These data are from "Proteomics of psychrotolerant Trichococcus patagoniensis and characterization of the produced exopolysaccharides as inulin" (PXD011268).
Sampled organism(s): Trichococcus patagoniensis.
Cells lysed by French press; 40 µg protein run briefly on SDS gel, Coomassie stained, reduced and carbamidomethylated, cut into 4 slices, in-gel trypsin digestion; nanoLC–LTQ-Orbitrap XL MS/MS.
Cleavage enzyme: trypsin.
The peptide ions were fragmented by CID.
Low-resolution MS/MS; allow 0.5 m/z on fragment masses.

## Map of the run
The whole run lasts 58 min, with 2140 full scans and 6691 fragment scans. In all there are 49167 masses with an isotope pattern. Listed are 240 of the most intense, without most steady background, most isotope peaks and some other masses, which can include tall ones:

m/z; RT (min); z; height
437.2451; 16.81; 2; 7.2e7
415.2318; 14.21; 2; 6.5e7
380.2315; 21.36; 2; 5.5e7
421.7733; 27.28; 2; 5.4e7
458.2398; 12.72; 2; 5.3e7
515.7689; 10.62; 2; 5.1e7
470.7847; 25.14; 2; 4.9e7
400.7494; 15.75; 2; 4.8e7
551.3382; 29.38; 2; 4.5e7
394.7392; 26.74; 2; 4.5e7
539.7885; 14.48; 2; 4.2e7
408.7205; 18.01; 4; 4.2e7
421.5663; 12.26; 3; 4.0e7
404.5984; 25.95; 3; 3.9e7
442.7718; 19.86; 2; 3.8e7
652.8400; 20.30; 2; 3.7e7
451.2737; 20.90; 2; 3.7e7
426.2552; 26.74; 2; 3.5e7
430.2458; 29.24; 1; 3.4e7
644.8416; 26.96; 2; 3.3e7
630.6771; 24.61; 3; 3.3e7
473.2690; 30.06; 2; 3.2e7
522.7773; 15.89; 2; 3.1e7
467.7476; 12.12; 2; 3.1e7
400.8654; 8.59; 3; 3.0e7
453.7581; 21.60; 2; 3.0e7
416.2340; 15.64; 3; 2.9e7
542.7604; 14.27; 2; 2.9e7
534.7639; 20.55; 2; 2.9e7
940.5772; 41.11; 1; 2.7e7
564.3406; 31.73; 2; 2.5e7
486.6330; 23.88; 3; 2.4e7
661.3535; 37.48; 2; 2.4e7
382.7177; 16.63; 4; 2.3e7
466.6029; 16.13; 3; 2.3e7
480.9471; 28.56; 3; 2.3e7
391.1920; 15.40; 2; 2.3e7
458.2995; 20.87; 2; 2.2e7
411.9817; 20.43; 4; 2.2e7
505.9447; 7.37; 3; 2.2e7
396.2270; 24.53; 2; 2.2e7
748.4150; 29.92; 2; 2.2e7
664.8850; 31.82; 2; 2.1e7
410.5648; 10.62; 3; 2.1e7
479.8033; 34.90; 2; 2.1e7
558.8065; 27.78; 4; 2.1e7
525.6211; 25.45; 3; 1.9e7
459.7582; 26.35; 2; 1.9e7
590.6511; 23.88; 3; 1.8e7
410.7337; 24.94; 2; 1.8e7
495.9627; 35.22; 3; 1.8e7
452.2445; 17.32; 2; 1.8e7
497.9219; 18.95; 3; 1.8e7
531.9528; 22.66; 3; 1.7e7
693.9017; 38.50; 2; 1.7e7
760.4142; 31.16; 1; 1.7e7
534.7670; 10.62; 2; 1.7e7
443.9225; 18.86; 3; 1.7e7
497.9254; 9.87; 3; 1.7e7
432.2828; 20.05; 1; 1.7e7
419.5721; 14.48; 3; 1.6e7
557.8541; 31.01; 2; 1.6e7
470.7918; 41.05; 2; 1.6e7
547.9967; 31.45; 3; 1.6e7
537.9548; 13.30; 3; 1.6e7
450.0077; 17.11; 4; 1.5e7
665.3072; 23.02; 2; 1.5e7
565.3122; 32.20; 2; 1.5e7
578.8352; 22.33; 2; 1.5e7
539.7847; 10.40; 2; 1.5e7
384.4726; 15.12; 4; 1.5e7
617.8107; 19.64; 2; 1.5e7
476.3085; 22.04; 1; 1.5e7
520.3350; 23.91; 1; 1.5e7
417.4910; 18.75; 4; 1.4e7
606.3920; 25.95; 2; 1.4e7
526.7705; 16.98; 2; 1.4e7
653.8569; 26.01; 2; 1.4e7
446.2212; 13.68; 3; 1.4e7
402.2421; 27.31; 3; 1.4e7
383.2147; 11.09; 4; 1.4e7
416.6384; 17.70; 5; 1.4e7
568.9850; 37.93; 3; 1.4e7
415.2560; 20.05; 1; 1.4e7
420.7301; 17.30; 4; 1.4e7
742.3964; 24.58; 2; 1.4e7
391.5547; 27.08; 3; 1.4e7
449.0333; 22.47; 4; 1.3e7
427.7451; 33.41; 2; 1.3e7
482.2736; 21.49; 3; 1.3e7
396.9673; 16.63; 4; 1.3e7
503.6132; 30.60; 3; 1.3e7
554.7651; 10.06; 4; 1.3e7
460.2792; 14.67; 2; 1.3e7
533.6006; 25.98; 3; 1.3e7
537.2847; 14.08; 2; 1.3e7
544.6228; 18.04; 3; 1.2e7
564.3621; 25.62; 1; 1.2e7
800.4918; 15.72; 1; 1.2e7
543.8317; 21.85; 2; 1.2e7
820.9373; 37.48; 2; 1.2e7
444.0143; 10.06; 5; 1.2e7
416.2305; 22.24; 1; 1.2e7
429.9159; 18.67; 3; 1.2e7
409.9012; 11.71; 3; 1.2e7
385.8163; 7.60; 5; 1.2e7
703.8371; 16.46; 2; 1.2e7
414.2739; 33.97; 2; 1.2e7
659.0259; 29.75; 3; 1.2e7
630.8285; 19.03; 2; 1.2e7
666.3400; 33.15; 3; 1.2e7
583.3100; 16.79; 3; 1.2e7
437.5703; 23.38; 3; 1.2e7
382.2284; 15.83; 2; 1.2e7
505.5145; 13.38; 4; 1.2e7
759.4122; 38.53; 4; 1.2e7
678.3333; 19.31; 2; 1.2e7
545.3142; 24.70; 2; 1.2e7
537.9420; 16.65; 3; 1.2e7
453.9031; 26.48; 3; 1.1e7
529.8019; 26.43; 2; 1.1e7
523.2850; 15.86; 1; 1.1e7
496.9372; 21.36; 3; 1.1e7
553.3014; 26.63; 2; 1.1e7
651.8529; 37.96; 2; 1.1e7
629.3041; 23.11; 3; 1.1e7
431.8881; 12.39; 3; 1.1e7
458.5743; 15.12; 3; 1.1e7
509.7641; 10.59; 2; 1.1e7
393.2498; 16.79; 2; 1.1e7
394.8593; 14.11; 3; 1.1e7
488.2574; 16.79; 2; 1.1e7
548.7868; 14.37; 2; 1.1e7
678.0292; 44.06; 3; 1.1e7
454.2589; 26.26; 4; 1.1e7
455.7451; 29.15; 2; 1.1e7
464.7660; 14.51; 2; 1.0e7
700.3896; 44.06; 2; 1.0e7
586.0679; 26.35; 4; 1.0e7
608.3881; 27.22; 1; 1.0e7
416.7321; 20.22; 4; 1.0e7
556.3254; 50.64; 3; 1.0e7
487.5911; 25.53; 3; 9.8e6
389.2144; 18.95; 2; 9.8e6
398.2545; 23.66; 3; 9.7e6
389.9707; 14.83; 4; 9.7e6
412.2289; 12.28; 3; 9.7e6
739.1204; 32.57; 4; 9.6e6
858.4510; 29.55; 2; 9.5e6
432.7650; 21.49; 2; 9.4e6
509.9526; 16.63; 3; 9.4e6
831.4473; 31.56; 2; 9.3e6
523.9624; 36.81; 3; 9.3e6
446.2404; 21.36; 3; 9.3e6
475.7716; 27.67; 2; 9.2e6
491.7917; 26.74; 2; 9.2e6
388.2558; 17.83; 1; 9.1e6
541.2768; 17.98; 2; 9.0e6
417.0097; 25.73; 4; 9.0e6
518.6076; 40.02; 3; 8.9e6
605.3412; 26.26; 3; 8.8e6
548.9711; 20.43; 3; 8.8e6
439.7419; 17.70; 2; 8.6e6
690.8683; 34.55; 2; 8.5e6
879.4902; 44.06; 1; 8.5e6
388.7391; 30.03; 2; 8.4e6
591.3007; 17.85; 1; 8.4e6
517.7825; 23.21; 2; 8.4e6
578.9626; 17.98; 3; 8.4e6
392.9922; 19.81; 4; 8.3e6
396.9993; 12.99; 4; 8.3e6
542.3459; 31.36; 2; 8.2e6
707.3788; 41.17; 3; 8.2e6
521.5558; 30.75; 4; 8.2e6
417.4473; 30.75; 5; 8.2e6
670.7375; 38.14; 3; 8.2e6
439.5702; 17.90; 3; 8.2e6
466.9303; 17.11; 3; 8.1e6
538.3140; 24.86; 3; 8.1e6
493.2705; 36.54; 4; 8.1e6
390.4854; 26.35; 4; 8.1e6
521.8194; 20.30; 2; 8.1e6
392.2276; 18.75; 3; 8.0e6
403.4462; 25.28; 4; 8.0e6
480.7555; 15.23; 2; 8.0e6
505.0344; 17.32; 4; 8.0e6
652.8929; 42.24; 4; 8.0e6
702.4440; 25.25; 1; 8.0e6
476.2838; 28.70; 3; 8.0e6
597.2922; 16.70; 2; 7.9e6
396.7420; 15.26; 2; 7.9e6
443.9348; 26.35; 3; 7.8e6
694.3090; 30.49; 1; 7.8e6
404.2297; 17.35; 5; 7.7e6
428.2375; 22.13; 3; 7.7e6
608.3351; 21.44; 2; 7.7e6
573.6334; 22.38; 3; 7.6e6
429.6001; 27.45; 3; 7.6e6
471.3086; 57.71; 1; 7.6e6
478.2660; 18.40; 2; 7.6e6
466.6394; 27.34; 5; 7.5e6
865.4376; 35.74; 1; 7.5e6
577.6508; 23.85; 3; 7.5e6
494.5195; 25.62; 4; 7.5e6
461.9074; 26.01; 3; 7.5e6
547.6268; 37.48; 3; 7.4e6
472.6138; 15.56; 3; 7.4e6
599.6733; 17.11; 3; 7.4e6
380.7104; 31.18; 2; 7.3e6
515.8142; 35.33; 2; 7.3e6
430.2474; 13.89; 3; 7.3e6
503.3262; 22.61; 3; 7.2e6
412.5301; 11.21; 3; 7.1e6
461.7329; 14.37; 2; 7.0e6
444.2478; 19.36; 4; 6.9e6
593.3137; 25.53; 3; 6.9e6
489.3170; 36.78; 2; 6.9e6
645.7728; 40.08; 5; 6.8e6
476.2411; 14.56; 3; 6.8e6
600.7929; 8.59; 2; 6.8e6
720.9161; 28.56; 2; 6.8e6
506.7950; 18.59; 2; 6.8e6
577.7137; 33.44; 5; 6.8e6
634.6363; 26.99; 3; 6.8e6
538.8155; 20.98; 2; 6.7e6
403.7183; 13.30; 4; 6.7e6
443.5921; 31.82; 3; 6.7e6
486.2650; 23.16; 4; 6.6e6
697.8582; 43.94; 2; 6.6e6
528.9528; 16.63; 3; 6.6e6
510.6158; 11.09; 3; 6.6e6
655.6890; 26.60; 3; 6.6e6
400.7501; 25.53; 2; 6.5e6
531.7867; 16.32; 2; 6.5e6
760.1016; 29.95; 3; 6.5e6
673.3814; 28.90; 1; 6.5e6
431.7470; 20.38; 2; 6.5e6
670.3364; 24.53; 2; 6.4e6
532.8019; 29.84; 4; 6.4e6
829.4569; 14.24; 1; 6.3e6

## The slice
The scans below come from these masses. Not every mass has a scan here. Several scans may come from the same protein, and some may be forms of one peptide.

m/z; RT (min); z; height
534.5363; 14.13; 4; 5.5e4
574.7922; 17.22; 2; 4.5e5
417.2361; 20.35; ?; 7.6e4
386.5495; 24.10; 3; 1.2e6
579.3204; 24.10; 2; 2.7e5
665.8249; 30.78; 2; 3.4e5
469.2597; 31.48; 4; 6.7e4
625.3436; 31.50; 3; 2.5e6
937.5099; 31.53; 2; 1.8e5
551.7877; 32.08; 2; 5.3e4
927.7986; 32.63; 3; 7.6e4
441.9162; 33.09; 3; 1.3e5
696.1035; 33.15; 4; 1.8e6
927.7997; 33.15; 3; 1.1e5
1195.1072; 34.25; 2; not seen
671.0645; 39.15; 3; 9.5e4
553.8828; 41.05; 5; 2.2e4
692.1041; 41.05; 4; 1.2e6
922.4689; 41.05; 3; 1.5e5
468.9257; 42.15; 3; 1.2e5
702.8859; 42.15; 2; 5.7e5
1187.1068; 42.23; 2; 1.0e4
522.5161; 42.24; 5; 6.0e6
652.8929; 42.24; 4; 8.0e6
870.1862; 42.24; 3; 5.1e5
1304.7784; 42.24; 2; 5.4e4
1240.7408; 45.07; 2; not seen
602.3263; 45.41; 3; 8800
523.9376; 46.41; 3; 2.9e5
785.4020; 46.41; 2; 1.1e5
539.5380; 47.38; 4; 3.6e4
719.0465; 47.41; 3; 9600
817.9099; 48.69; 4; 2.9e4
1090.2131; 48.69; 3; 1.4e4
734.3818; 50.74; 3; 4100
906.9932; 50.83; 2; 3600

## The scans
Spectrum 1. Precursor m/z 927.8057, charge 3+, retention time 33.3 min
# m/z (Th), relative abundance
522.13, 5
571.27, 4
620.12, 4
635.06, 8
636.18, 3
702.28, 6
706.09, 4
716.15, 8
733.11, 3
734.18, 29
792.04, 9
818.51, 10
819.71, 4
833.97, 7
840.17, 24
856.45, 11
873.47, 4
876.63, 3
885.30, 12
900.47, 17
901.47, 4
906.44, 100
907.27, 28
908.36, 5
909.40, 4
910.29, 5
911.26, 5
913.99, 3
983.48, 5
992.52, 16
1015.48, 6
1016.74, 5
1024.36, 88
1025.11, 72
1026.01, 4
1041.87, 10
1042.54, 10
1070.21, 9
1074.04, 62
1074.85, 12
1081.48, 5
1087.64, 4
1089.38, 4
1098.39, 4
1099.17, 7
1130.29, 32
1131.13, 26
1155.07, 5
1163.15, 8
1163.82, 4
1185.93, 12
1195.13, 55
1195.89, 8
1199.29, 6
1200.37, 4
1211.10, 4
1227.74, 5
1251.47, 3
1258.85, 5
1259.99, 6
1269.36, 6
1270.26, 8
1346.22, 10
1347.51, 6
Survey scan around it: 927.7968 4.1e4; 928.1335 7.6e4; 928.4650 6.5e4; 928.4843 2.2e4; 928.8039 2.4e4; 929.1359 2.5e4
Fragment matches:
y5: 620.12
b5: 635.06
b5 isotope: 636.18
y6: 733.11
b6: 734.18
b13++: 792.04
b14++: 856.45
y8: 907.27
y8 isotope: 908.36
y17++: 1024.36
y9: 1070.21
y18++: 1074.04
b18++: 1081.48
y19++: 1130.29
y20-H2O++: 1185.93
y20++: 1195.13
y10: 1199.29
y10 isotope: 1200.37
y21++: 1258.85
b21++: 1269.36
Candidate peptides: {"YTKEIVPSLM(ox)EKFEYSSIM(ox)QTPK": "secure, 99%"}
From: Large ribosomal subunit protein uL5 (rplE, A0A2T5IP92)

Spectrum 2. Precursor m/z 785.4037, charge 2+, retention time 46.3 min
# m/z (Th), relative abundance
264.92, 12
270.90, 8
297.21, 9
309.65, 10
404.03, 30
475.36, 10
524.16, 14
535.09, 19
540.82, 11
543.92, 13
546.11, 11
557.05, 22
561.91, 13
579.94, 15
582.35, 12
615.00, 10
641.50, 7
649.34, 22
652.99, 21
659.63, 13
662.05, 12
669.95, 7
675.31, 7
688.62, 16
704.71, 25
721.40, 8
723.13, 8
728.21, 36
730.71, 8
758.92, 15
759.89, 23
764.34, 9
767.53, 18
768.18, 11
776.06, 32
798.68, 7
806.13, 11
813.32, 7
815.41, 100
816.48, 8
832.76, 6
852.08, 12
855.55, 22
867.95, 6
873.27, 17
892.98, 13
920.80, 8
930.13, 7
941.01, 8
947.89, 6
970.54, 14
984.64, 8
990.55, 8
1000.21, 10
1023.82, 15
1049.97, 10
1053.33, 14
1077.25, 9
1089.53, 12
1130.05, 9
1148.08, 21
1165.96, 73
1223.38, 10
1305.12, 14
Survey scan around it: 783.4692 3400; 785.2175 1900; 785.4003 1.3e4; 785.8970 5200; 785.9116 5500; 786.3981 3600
Fragment matches:
b2: 264.92
y4: 404.03
y5: 475.36
y6: 546.11
b5: 579.94
b6-H2O: 675.31
b7: 764.34
precursor-H2O++: 776.06
y8: 806.13
y10: 990.55
b10-H2O: 1077.25
b12: 1223.38
Candidate peptides: {"TYEDALAFIAAGATR": "secure, 99%"}
From: Deoxyribose-phosphate aldolase (deoC, A0A2T5IKD9)

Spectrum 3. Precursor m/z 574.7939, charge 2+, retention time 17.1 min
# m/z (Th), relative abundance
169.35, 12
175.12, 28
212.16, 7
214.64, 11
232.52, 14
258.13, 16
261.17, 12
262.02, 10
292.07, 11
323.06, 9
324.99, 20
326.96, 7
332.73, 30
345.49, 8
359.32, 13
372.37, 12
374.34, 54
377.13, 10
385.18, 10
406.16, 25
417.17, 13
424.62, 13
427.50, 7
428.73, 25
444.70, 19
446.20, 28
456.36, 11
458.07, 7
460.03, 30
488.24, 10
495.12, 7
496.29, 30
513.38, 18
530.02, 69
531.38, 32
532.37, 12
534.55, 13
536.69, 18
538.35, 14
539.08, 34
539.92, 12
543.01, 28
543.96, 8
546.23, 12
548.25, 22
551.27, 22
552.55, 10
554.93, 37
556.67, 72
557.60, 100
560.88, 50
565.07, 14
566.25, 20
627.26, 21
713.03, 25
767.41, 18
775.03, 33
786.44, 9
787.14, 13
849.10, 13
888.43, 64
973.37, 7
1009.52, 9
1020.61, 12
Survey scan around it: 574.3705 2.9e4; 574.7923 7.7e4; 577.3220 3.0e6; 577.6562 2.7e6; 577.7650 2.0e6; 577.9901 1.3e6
Fragment matches:
y1: 175.12
b2: 261.17
b3: 374.34
y8++: 444.70
y4-NH3: 458.07
b4: 488.24
y7: 775.03
y8: 888.43
Candidate peptides: {"M(ox)LINEGNVSR": "probable, 95%"}
From: Putative pre-16S rRNA nuclease (C8U37_101184, A0A2T5IR99)

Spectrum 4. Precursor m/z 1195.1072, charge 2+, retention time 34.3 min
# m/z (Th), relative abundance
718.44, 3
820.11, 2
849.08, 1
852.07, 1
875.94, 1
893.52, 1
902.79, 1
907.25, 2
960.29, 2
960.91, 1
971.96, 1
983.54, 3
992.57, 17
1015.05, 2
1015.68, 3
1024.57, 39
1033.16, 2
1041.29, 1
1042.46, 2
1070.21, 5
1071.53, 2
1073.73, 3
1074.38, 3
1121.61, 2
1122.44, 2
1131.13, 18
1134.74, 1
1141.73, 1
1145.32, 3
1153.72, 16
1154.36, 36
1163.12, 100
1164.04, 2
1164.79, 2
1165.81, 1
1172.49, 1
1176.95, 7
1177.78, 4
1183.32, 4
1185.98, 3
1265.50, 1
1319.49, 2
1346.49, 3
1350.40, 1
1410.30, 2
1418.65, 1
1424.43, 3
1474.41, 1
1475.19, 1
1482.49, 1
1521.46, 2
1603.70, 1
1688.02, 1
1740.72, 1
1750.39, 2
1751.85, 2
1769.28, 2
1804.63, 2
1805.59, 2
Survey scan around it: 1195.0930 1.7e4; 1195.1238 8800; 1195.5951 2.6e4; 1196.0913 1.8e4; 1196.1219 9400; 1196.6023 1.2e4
Fragment matches:
y17++: 1024.57
y9: 1070.21
precursor-H2O++: 1185.98
b11: 1319.49
y11: 1346.49
Candidate peptides: {"EIVPSLM(ox)EKFEYSSIM(ox)QTPK": "probable, 90%"}
From: Large ribosomal subunit protein uL5 (rplE, A0A2T5IP92)

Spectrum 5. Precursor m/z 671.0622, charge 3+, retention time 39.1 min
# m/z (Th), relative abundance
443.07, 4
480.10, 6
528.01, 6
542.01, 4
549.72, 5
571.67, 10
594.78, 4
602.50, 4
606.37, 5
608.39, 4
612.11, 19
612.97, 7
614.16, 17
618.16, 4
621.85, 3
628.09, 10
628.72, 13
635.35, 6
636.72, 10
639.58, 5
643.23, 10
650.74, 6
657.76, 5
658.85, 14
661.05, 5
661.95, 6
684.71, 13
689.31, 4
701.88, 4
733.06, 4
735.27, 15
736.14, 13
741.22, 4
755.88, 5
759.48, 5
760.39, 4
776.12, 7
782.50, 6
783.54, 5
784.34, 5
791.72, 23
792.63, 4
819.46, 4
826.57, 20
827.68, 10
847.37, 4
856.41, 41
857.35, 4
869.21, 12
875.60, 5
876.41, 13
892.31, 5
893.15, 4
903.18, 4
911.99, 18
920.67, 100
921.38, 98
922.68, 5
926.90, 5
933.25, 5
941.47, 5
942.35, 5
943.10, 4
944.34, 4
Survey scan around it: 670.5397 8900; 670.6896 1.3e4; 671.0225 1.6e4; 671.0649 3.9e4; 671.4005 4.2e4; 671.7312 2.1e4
Fragment matches:
b5: 542.01
y11++ or b11++: 571.67
y17+++: 614.16
y12++: 628.09
b6: 643.23
y13++: 684.71
y14++: 735.27
y7: 741.22
y15++: 791.72
y16++: 856.41
b8 or y8: 869.21
y17++: 920.67
Candidate peptides: {"AVEELTLISGQKPVITLAK via the M+1 peak": "uncertain, 40%", "AVEELTLISGQ(deam)KPVITLAK": "outside chance, 35%", "something else": "outside chance, 25%"}
From: Large ribosomal subunit protein uL5 (rplE, A0A2T5IP92), if the peptide is right

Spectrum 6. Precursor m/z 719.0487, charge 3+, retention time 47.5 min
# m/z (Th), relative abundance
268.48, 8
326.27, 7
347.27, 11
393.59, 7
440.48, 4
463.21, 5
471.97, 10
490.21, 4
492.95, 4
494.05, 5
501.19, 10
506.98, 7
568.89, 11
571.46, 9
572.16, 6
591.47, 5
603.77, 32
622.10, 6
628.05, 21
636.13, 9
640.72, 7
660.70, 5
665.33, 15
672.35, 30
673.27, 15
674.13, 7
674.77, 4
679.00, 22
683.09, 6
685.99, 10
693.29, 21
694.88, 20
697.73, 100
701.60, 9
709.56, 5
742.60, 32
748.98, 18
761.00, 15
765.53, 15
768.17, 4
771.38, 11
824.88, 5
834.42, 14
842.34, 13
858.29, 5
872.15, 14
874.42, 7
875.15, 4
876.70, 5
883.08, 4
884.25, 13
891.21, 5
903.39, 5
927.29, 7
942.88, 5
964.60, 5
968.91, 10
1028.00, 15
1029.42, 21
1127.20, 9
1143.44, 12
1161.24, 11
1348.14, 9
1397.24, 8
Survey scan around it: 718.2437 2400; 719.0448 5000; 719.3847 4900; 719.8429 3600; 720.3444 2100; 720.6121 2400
Fragment matches:
y12+++: 463.21
b4: 490.21
y9++: 506.98
b9++: 572.16
b5-NH3 or b10++: 636.13
y6: 672.35
y6 isotope: 673.27
b11++: 693.29
y12++: 694.88
b12++: 742.60
b6: 768.17
y7: 771.38
b14++: 842.34
b16++: 942.88
b9: 1143.44
Candidate peptides: {"GERM(ox)YDFLDKLVTVSLPR": "secure, 99%"}
From: Large ribosomal subunit protein uL5 (rplE, A0A2T5IP92)

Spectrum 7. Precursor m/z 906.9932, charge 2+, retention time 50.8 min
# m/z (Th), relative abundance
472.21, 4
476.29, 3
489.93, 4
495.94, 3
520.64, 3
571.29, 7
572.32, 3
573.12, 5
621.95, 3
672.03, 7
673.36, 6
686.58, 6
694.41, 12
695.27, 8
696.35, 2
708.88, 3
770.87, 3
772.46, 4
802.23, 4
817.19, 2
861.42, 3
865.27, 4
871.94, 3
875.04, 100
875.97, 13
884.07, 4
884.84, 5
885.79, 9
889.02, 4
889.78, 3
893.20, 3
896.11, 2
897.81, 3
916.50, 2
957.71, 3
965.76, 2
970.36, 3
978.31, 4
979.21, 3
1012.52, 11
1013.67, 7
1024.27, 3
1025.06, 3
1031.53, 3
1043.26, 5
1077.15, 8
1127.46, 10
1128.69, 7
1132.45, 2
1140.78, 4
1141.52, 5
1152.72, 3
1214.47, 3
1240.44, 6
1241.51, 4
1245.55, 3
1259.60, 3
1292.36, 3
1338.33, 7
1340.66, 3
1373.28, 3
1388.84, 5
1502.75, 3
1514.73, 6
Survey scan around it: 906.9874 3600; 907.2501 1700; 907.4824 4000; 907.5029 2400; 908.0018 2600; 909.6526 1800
Fragment matches:
y4: 472.21
y5: 571.29
y5 isotope: 572.32
b4: 573.12
y12++: 694.41
y9: 1012.52
y9 isotope: 1013.67
y10: 1127.46
b9: 1141.52
y13: 1502.75
Candidate peptides: {"M(ox)YDFLDKLVTVSLPR": "secure, 99%"}
From: Large ribosomal subunit protein uL5 (rplE, A0A2T5IP92)

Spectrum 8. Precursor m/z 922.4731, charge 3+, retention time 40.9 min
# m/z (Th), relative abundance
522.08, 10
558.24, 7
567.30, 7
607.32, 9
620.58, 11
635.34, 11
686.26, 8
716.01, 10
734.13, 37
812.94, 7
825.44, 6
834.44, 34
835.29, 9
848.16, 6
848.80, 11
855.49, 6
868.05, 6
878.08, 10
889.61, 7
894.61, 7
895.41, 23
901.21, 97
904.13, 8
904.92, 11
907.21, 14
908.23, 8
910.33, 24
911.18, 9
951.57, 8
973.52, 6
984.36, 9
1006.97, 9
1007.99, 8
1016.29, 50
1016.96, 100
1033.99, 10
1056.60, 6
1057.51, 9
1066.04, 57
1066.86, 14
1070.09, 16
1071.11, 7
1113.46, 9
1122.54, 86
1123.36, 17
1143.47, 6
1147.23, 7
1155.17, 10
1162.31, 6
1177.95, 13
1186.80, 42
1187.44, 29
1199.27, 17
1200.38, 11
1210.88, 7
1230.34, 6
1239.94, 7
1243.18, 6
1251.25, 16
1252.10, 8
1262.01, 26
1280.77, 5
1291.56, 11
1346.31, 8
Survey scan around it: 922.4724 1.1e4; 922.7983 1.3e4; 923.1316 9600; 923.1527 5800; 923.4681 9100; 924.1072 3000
Against scan 1, the neutral mass is about 16.00 Da lighter. Recurring here: scan 1's b6, y8, y9 and y10. Shifted by that mass, divided by the ion's charge: that scan's b14++ to 848.80, y17++ to 1016.29, y18++ to 1066.04, y19++ to 1122.54, y20++ to 1186.80.
Fragment matches:
b4: 522.08
b6: 734.13
y21+++: 834.44
b14++: 848.80
b8-NH3: 901.21
y8: 907.21
y8 isotope: 908.23
b16++: 973.52
y17++: 1016.29
b17++: 1016.96
y18++: 1066.04
y9: 1070.09
y9 isotope: 1071.11
y19-H2O++: 1113.46
y19++: 1122.54
b10: 1162.31
y20++: 1186.80
y10: 1199.27
y10 isotope: 1200.38
b20++: 1210.88
y21++: 1251.25
b21++: 1262.01
b11: 1291.56
y11: 1346.31
Candidate peptides: {"YTKEIVPSLMEKFEYSSIM(ox)QTPK": "secure, 99%"}
From: Large ribosomal subunit protein uL5 (rplE, A0A2T5IP92)

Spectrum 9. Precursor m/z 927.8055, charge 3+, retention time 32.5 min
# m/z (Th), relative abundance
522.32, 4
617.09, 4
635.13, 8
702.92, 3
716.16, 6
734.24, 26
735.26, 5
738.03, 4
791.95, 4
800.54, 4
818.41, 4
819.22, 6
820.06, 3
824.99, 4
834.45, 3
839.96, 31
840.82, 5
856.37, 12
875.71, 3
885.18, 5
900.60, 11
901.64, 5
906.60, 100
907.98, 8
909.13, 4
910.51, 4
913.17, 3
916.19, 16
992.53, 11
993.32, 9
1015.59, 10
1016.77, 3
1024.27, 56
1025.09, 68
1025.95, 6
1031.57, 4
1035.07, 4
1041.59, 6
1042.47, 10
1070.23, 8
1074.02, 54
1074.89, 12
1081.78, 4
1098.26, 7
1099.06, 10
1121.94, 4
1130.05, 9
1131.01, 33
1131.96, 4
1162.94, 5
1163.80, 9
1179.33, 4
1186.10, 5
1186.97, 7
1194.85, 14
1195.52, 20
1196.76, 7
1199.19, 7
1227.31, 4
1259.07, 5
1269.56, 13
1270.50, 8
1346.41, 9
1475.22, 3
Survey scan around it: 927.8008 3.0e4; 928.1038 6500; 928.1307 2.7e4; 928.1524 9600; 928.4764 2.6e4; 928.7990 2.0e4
The same precursor as scan 1. The peaks in common include that scan's b13++, b14++, b21++, y9, y17++, y18++, y20++ and y21++.
Fragment matches:
b5-H2O: 617.09
b5: 635.13
b6: 734.24
b6 isotope: 735.26
b13++: 791.95
y21+++: 839.96
b14++: 856.37
y14++: 875.71
y17++: 1024.27
b17++: 1025.09
b9: 1031.57
y9: 1070.23
y18++: 1074.02
y19++: 1131.01
y20++: 1195.52
y21++: 1259.07
b21++: 1269.56
y11: 1346.41
Candidate peptides: {"YTKEIVPSLM(ox)EKFEYSSIM(ox)QTPK": "secure, 99%"}
From: Large ribosomal subunit protein uL5 (rplE, A0A2T5IP92)

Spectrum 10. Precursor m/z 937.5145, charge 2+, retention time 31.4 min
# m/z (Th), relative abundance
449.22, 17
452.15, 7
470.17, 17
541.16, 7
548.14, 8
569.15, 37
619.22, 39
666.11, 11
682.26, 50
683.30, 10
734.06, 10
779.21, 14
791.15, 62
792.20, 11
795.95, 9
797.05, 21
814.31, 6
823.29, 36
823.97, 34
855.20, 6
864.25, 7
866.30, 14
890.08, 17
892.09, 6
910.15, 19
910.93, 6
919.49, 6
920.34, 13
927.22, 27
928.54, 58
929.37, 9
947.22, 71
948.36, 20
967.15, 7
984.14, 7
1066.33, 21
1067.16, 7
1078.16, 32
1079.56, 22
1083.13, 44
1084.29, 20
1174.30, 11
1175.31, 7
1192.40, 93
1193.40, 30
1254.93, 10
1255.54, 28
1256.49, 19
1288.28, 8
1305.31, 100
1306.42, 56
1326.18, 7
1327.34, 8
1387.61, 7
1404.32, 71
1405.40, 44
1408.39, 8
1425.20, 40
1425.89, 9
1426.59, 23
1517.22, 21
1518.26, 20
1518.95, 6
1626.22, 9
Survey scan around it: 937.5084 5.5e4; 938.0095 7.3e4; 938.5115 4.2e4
Fragment matches:
y4: 449.22
b4-H2O: 452.15
b4: 470.17
a5: 541.16
y5: 548.14
b5: 569.15
y6: 619.22
b6: 682.26
b6 isotope: 683.30
y7: 734.06
b7-NH3: 779.21
y8: 791.15
y8 isotope: 792.20
y16++: 823.29
b17++: 864.25
y9: 890.08
b8-NH3: 910.15
b8: 927.22
precursor-H2O++: 928.54
y10: 947.22
y10 isotope: 948.36
b9-NH3: 967.15
b9: 984.14
b10-NH3: 1066.33
b10-NH3 isotope: 1067.16
y11: 1078.16
y12-H2O: 1174.30
y12: 1192.40
y12 isotope: 1193.40
b12: 1255.54
b12 isotope: 1256.49
y13-NH3: 1288.28
y13: 1305.31
y13 isotope: 1306.42
y14-NH3: 1387.61
y14: 1404.32
y14 isotope: 1405.40
b14-NH3: 1408.39
Candidate peptides: {"IDKIVINMGVGDAVSNTK": "secure, 99%"}
From: Large ribosomal subunit protein uL5 (rplE, A0A2T5IP92)

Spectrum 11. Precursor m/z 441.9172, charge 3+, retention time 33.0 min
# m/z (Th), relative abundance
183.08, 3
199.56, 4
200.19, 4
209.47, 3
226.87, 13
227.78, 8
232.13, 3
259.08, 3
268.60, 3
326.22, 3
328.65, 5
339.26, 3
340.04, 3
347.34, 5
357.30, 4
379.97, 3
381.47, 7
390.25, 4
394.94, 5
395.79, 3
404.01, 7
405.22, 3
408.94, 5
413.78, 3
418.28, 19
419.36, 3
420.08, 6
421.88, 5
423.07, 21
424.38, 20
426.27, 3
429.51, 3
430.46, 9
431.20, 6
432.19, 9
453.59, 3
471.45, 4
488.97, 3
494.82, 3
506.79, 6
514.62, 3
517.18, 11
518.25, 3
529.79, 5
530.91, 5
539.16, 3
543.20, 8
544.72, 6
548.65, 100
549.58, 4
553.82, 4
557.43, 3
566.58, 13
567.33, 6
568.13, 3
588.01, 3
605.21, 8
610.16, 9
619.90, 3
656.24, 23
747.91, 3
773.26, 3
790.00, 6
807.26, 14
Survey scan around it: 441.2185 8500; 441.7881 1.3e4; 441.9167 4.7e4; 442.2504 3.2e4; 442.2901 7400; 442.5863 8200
Fragment matches:
y4: 418.28
y4 isotope: 419.36
y8++: 430.46
y5: 517.18
y5 isotope: 518.25
y10++: 548.65
b7: 807.26
Candidate peptides: {"NLVHDDLVALSK": "secure, 98%"}
From: Glycerol operon regulatory protein (C8U37_12139, A0A2T5ICQ7)

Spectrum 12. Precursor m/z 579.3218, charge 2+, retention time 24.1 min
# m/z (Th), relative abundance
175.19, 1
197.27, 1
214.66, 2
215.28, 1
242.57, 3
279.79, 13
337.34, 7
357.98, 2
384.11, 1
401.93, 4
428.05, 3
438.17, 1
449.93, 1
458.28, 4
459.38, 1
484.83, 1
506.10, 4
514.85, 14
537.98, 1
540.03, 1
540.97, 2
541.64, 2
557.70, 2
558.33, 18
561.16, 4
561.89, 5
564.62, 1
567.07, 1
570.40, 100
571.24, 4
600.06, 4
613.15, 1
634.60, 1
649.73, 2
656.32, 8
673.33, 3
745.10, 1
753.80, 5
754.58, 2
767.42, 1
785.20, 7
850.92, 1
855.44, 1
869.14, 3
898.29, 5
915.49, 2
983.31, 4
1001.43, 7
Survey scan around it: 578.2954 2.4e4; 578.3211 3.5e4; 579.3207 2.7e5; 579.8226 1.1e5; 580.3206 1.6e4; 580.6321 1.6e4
Fragment matches:
y4++: 279.79
y3-NH3: 428.05
y7++: 458.28
y8++: 514.85
y4: 558.33
precursor-H2O++: 570.40
b5: 600.06
y5-NH3: 656.32
y5: 673.33
y6-NH3: 785.20
b7: 869.14
y7-NH3: 898.29
b8: 983.31
Candidate peptides: {"ELLEDIRNR": "secure, 99%"}
From: UPF0042 nucleotide-binding protein (C8U37_106123, A0A2T5IME8)

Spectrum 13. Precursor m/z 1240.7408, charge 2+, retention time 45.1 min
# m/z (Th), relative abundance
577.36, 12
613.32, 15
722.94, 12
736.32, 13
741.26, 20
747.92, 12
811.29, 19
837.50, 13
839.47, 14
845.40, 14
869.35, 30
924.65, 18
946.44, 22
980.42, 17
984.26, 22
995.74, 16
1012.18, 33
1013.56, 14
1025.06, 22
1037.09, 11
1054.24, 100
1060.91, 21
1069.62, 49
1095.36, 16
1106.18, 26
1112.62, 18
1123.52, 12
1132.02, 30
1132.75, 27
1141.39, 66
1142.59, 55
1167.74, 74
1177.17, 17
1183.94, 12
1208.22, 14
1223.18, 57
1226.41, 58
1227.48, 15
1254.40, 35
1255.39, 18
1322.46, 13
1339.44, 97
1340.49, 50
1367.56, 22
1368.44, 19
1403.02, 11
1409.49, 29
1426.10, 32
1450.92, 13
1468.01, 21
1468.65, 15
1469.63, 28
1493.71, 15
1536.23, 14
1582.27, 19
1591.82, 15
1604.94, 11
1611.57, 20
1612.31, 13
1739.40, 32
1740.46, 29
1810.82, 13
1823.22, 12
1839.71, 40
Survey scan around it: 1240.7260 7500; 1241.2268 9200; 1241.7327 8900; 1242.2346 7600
Fragment matches:
y7: 741.26
y8: 869.35
y9-NH3: 980.42
a9: 984.26
b9: 1012.18
y10: 1054.24
y20++: 1069.62
b10-H2O: 1095.36
b21++: 1132.02
y11: 1141.39
y11 isotope: 1142.59
b11: 1226.41
b11 isotope: 1227.48
y12: 1254.40
y12 isotope: 1255.39
b12-NH3: 1322.46
b12: 1339.44
b12 isotope: 1340.49
y13: 1367.56
y13 isotope: 1368.44
b13-NH3: 1409.49
y14: 1468.65
b15: 1611.57
y17: 1839.71
Candidate peptides: {"NLDKAVEELTLISGQKPVITLAK": "probable, 90%"}
From: Large ribosomal subunit protein uL5 (rplE, A0A2T5IP92)

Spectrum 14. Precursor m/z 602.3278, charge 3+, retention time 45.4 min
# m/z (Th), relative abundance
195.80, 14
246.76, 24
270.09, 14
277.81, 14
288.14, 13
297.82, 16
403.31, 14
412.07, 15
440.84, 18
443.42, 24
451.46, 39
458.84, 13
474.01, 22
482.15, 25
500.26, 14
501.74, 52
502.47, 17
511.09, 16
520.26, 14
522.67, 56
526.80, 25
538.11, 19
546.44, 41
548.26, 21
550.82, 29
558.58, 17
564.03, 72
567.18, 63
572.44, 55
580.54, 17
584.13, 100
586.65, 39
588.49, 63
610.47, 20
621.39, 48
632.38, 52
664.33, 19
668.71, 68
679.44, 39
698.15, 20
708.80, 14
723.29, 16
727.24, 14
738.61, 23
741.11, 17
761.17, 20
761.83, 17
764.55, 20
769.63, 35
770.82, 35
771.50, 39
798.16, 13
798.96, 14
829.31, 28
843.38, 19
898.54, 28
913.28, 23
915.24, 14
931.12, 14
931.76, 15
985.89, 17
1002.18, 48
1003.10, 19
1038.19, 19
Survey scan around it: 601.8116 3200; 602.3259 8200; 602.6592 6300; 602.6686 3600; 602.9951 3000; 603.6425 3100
Fragment matches:
b2: 246.76
y2 or y5++: 288.14
y4: 474.01
y9++: 501.74
b10++: 522.67
b5: 564.03
y11++: 572.44
y12++: 621.39
y6: 632.38
y7: 761.17
b9-H2O: 913.28
b9: 931.12
y9: 1002.18
y9 isotope: 1003.10
Candidate peptides: {"VFGFIPAAQIEGTADLR": "secure, 99%"}
From: Signal peptidase I (C8U37_10813, A0A2T5IKU5)

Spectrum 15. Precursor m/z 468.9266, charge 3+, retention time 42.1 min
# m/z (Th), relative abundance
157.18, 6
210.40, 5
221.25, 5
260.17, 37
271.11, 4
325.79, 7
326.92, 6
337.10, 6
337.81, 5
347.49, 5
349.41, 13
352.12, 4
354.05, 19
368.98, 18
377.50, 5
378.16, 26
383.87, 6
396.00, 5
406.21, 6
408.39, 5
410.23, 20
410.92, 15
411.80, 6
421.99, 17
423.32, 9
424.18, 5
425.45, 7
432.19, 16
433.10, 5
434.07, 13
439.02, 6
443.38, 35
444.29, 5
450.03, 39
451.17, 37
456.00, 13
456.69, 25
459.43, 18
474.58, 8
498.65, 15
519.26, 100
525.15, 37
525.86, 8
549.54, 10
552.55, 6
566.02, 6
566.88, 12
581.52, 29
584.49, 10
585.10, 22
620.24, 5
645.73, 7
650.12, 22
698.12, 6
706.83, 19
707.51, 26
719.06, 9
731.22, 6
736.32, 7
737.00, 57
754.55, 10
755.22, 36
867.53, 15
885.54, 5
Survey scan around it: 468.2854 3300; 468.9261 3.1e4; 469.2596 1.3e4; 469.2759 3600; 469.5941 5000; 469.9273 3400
Fragment matches:
y4++: 260.17
b6++: 349.41
y6++: 354.05
b7-H2O++: 368.98
b7++: 378.16
y7++: 410.92
y3: 421.99
b4-H2O: 439.02
b8++: 443.38
y8++: 474.58
y4: 519.26
y9++: 525.15
y10++: 581.52
b5: 585.10
y5: 650.12
b6: 698.12
b7: 755.22
Candidate peptides: {"ELLTQLGMPFQK": "secure, 99%"}
From: Large ribosomal subunit protein uL5 (rplE, A0A2T5IP92)

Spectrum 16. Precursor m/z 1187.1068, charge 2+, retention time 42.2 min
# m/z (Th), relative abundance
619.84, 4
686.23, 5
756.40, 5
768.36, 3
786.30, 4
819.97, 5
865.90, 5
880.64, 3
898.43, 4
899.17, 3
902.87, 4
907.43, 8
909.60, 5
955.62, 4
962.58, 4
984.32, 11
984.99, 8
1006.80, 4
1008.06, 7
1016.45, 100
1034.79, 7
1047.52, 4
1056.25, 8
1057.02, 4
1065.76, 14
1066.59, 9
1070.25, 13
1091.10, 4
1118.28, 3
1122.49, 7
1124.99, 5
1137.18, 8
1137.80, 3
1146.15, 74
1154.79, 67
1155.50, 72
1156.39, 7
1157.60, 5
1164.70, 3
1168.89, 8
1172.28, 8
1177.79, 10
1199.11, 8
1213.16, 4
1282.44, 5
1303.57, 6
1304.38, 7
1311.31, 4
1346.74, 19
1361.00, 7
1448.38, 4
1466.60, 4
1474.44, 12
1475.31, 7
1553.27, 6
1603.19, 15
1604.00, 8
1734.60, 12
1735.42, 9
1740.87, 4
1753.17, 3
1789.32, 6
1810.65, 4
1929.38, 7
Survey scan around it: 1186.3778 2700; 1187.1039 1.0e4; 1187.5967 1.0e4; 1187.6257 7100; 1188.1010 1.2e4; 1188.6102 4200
Against scan 4, the neutral mass is about 16.00 Da lighter. Shared peaks include scan 4's y9 and y11. Moved by the same mass, divided by the ion's charge: scan 4's b11 to 1303.57, y17++ to 1016.45.
Fragment matches:
b8: 899.17
y8: 907.43
y17++: 1016.45
y18++ or b18++: 1065.76
y9: 1070.25
y19++: 1122.49
precursor-H2O++: 1177.79
b11: 1303.57
y11: 1346.74
b12: 1466.60
y12: 1474.44
y12 isotope: 1475.31
y14: 1734.60
y14 isotope: 1735.42
Candidate peptides: {"EIVPSLMEKFEYSSIM(ox)QTPK": "secure, 99%"}
From: Large ribosomal subunit protein uL5 (rplE, A0A2T5IP92)

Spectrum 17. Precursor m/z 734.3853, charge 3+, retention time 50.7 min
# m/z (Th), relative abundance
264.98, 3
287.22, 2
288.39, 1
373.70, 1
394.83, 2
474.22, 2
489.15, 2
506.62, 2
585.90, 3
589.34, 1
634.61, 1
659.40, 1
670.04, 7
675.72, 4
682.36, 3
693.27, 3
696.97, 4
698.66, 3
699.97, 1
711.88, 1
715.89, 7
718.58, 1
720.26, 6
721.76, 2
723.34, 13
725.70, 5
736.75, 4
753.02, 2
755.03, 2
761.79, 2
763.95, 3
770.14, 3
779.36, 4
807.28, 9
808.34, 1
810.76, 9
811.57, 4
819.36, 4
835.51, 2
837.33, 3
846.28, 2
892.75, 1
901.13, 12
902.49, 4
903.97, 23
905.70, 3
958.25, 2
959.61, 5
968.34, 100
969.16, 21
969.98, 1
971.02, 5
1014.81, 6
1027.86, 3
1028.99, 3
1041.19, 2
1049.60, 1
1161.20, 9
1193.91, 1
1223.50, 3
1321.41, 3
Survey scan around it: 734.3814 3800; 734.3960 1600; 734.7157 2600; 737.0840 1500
Fragment matches:
b2: 264.98
b6: 693.27
y17++: 810.76
y19++: 903.97
y20++: 968.34
b21++: 1027.86
b12: 1223.50
Candidate peptides: {"TYEDALAFIAAGATRLGTSSGK via the M+1 peak": "probable, 90%"}
From: Deoxyribose-phosphate aldolase (deoC, A0A2T5IKD9)

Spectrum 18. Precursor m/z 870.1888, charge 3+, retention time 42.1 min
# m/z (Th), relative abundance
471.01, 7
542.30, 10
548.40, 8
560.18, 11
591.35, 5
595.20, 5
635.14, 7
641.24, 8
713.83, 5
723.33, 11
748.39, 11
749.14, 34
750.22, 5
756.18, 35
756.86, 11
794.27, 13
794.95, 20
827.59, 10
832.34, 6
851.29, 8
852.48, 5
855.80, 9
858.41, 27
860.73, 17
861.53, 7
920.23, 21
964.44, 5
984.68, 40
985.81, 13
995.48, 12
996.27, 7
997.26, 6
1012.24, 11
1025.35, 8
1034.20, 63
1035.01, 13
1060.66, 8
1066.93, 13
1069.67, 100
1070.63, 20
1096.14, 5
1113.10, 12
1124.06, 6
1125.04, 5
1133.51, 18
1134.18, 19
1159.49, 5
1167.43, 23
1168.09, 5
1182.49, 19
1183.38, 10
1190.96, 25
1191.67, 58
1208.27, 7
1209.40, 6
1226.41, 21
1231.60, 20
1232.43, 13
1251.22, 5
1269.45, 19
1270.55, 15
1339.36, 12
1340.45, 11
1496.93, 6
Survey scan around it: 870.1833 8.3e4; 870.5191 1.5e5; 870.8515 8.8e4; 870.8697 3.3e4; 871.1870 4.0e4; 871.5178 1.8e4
Relative to scan 13, this peptide measures about 128.08 Da heavier. Shared peaks include that scan's b9, b11 and b12. Shifted by that mass: that scan's y10 to 1182.49 (y11 here), y11 to 1269.45 (y12 here).
Fragment matches:
b4: 471.01
b5 or y5-H2O: 542.30
y5: 560.18
y12++: 635.14
b6: 641.24
b13++: 713.83
y14++: 748.39
y21+++: 756.18
y8-H2O: 851.29
y8-H2O isotope: 852.48
y16++: 855.80
y17++: 920.23
y18++: 984.68
b9: 1012.24
y19++: 1034.20
b20-NH3++ or b20-H2O++: 1066.93
y20++: 1069.67
y21++: 1134.18
b22++: 1167.43
y11: 1182.49
y11 isotope: 1183.38
y22++: 1191.67
b11: 1226.41
b23++: 1231.60
y12: 1269.45
y12 isotope: 1270.55
b12: 1339.36
b12 isotope: 1340.45
Candidate peptides: {"NLDKAVEELTLISGQKPVITLAKK": "secure, 99%"}
From: Large ribosomal subunit protein uL5 (rplE, A0A2T5IP92)

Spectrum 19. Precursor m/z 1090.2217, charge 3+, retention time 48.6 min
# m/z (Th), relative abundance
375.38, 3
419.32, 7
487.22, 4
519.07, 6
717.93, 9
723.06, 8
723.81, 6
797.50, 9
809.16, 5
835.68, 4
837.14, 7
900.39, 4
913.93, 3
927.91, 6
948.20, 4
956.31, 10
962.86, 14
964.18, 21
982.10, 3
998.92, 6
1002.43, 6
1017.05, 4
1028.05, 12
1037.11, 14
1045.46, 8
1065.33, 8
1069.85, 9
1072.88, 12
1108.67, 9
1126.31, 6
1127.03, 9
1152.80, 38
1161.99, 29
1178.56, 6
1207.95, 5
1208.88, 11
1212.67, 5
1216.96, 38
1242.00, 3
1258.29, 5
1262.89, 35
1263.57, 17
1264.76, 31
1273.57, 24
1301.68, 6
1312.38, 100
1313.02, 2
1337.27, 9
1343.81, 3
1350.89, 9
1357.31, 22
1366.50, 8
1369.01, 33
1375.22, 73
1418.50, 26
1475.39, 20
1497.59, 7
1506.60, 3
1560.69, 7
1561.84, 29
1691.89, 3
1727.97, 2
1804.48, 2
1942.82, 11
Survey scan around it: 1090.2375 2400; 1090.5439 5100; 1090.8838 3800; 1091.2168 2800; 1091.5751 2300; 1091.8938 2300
Fragment matches:
y6: 723.06
b19-H2O++: 1037.11
y9 or y28-H2O+++: 1065.33
y18++: 1069.85
y19++: 1127.03
b21++: 1152.80
y20++: 1161.99
y10: 1178.56
y21++: 1212.67
b22++: 1216.96
y22++: 1262.89
b23-H2O++: 1264.76
b23++ or y11-H2O: 1273.57
y23++: 1312.38
y24++: 1369.01
b25++: 1375.22
y25++: 1418.50
y26++: 1475.39
b27++: 1497.59
b28++: 1561.84
Candidate peptides: {"GM(ox)DIVIVTTANTDEESRELLTQLGM(ox)PFQK": "secure, 99%"}
From: Large ribosomal subunit protein uL5 (rplE, A0A2T5IP92)

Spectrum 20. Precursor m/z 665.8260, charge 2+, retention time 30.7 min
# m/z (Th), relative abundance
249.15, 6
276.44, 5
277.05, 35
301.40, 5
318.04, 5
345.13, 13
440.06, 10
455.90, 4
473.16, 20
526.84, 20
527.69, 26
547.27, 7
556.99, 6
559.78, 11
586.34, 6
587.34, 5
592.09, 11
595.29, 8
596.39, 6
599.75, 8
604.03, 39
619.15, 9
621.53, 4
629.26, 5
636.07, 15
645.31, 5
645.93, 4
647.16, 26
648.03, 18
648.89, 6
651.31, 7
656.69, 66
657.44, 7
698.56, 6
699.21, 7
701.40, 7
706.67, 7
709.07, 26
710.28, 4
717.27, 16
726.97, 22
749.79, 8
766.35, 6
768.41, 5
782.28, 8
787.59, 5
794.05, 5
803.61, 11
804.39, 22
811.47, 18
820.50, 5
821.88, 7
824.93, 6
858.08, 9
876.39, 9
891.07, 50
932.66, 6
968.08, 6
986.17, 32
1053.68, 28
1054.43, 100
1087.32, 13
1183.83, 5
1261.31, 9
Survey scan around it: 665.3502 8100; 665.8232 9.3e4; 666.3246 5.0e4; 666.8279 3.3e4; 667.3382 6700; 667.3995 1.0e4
Fragment matches:
a2: 249.15
b2: 277.05
y3: 345.13
b3: 440.06
y4: 473.16
b4: 526.84
y9++: 527.69
y10++: 592.09
y5: 604.03
precursor-H2O++: 656.69
b6-H2O: 709.07
y6: 717.27
b6: 726.97
y7: 804.39
b7: 858.08
y8: 891.07
b8: 986.17
y9: 1054.43
b9: 1087.32
Candidate peptides: {"FEYSSIMQTPK": "secure, 99%"}
From: Large ribosomal subunit protein uL5 (rplE, A0A2T5IP92)

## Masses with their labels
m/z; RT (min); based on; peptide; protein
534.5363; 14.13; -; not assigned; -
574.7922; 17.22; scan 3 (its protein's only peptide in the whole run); M(ox)LINEGNVSR; Putative pre-16S rRNA nuclease (A0A2T5IR99) (rests on one peptide)
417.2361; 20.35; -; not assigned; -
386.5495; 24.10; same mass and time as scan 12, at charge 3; ELLEDIRNR; UPF0042 nucleotide-binding protein (A0A2T5IME8)
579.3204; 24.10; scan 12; ELLEDIRNR; UPF0042 nucleotide-binding protein (A0A2T5IME8)
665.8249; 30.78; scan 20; FEYSSIMQTPK; rplE
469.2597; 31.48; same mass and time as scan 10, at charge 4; IDKIVINMGVGDAVSNTK; rplE
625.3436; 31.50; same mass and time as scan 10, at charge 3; IDKIVINMGVGDAVSNTK; rplE
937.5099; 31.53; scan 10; IDKIVINMGVGDAVSNTK; rplE
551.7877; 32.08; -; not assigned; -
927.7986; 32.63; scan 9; YTKEIVPSLM(ox)EKFEYSSIM(ox)QTPK; rplE
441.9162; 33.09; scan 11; NLVHDDLVALSK; Glycerol operon regulatory protein (A0A2T5ICQ7)
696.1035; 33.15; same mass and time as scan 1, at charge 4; YTKEIVPSLM(ox)EKFEYSSIM(ox)QTPK; rplE
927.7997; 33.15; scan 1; YTKEIVPSLM(ox)EKFEYSSIM(ox)QTPK; rplE
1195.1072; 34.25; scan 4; EIVPSLM(ox)EKFEYSSIM(ox)QTPK; rplE
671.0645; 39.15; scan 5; AVEELTLISGQKPVITLAK via the M+1 peak (only a guess); rplE, if the peptide is right
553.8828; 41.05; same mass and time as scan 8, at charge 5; YTKEIVPSLMEKFEYSSIM(ox)QTPK; rplE
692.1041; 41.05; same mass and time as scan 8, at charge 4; YTKEIVPSLMEKFEYSSIM(ox)QTPK; rplE
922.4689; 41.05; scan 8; YTKEIVPSLMEKFEYSSIM(ox)QTPK; rplE
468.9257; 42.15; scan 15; ELLTQLGMPFQK; rplE
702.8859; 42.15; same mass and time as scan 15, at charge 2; ELLTQLGMPFQK; rplE
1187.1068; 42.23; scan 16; EIVPSLMEKFEYSSIM(ox)QTPK; rplE
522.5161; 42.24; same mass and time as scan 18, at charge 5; NLDKAVEELTLISGQKPVITLAKK; rplE
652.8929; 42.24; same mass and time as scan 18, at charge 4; NLDKAVEELTLISGQKPVITLAKK; rplE
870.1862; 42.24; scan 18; NLDKAVEELTLISGQKPVITLAKK; rplE
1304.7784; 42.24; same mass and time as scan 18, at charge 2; NLDKAVEELTLISGQKPVITLAKK; rplE
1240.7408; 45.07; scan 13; NLDKAVEELTLISGQKPVITLAK; rplE
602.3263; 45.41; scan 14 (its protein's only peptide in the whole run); VFGFIPAAQIEGTADLR; Signal peptidase I (A0A2T5IKU5) (rests on one peptide)
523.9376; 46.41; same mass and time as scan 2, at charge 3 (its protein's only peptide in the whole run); TYEDALAFIAAGATR; deoC (rests on one peptide)
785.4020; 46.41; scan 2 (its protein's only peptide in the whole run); TYEDALAFIAAGATR; deoC (rests on one peptide)
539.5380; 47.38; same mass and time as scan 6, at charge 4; GERM(ox)YDFLDKLVTVSLPR; rplE
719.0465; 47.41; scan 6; GERM(ox)YDFLDKLVTVSLPR; rplE
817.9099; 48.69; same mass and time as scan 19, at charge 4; GM(ox)DIVIVTTANTDEESRELLTQLGM(ox)PFQK; rplE
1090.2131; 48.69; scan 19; GM(ox)DIVIVTTANTDEESRELLTQLGM(ox)PFQK; rplE
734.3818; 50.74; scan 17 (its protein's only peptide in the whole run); TYEDALAFIAAGATRLGTSSGK via the M+1 peak; deoC (rests on one peptide)
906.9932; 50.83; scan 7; M(ox)YDFLDKLVTVSLPR; rplE

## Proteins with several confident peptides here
- Scans 1, 4, 6, 7, 8, 9, 10, 13, 15, 16, 18, 19 and 20: 10 peptides of Large ribosomal subunit protein uL5 (rplE, A0A2T5IP92). These scans cover residues 8-72, 93-110 and 151-179 of its 179 residues. Scan 5 may belong here too.
- Scans 2 and 17: 2 peptides of Deoxyribose-phosphate aldolase (deoC, A0A2T5IKD9). These scans cover residues 190-211 of its 221 residues.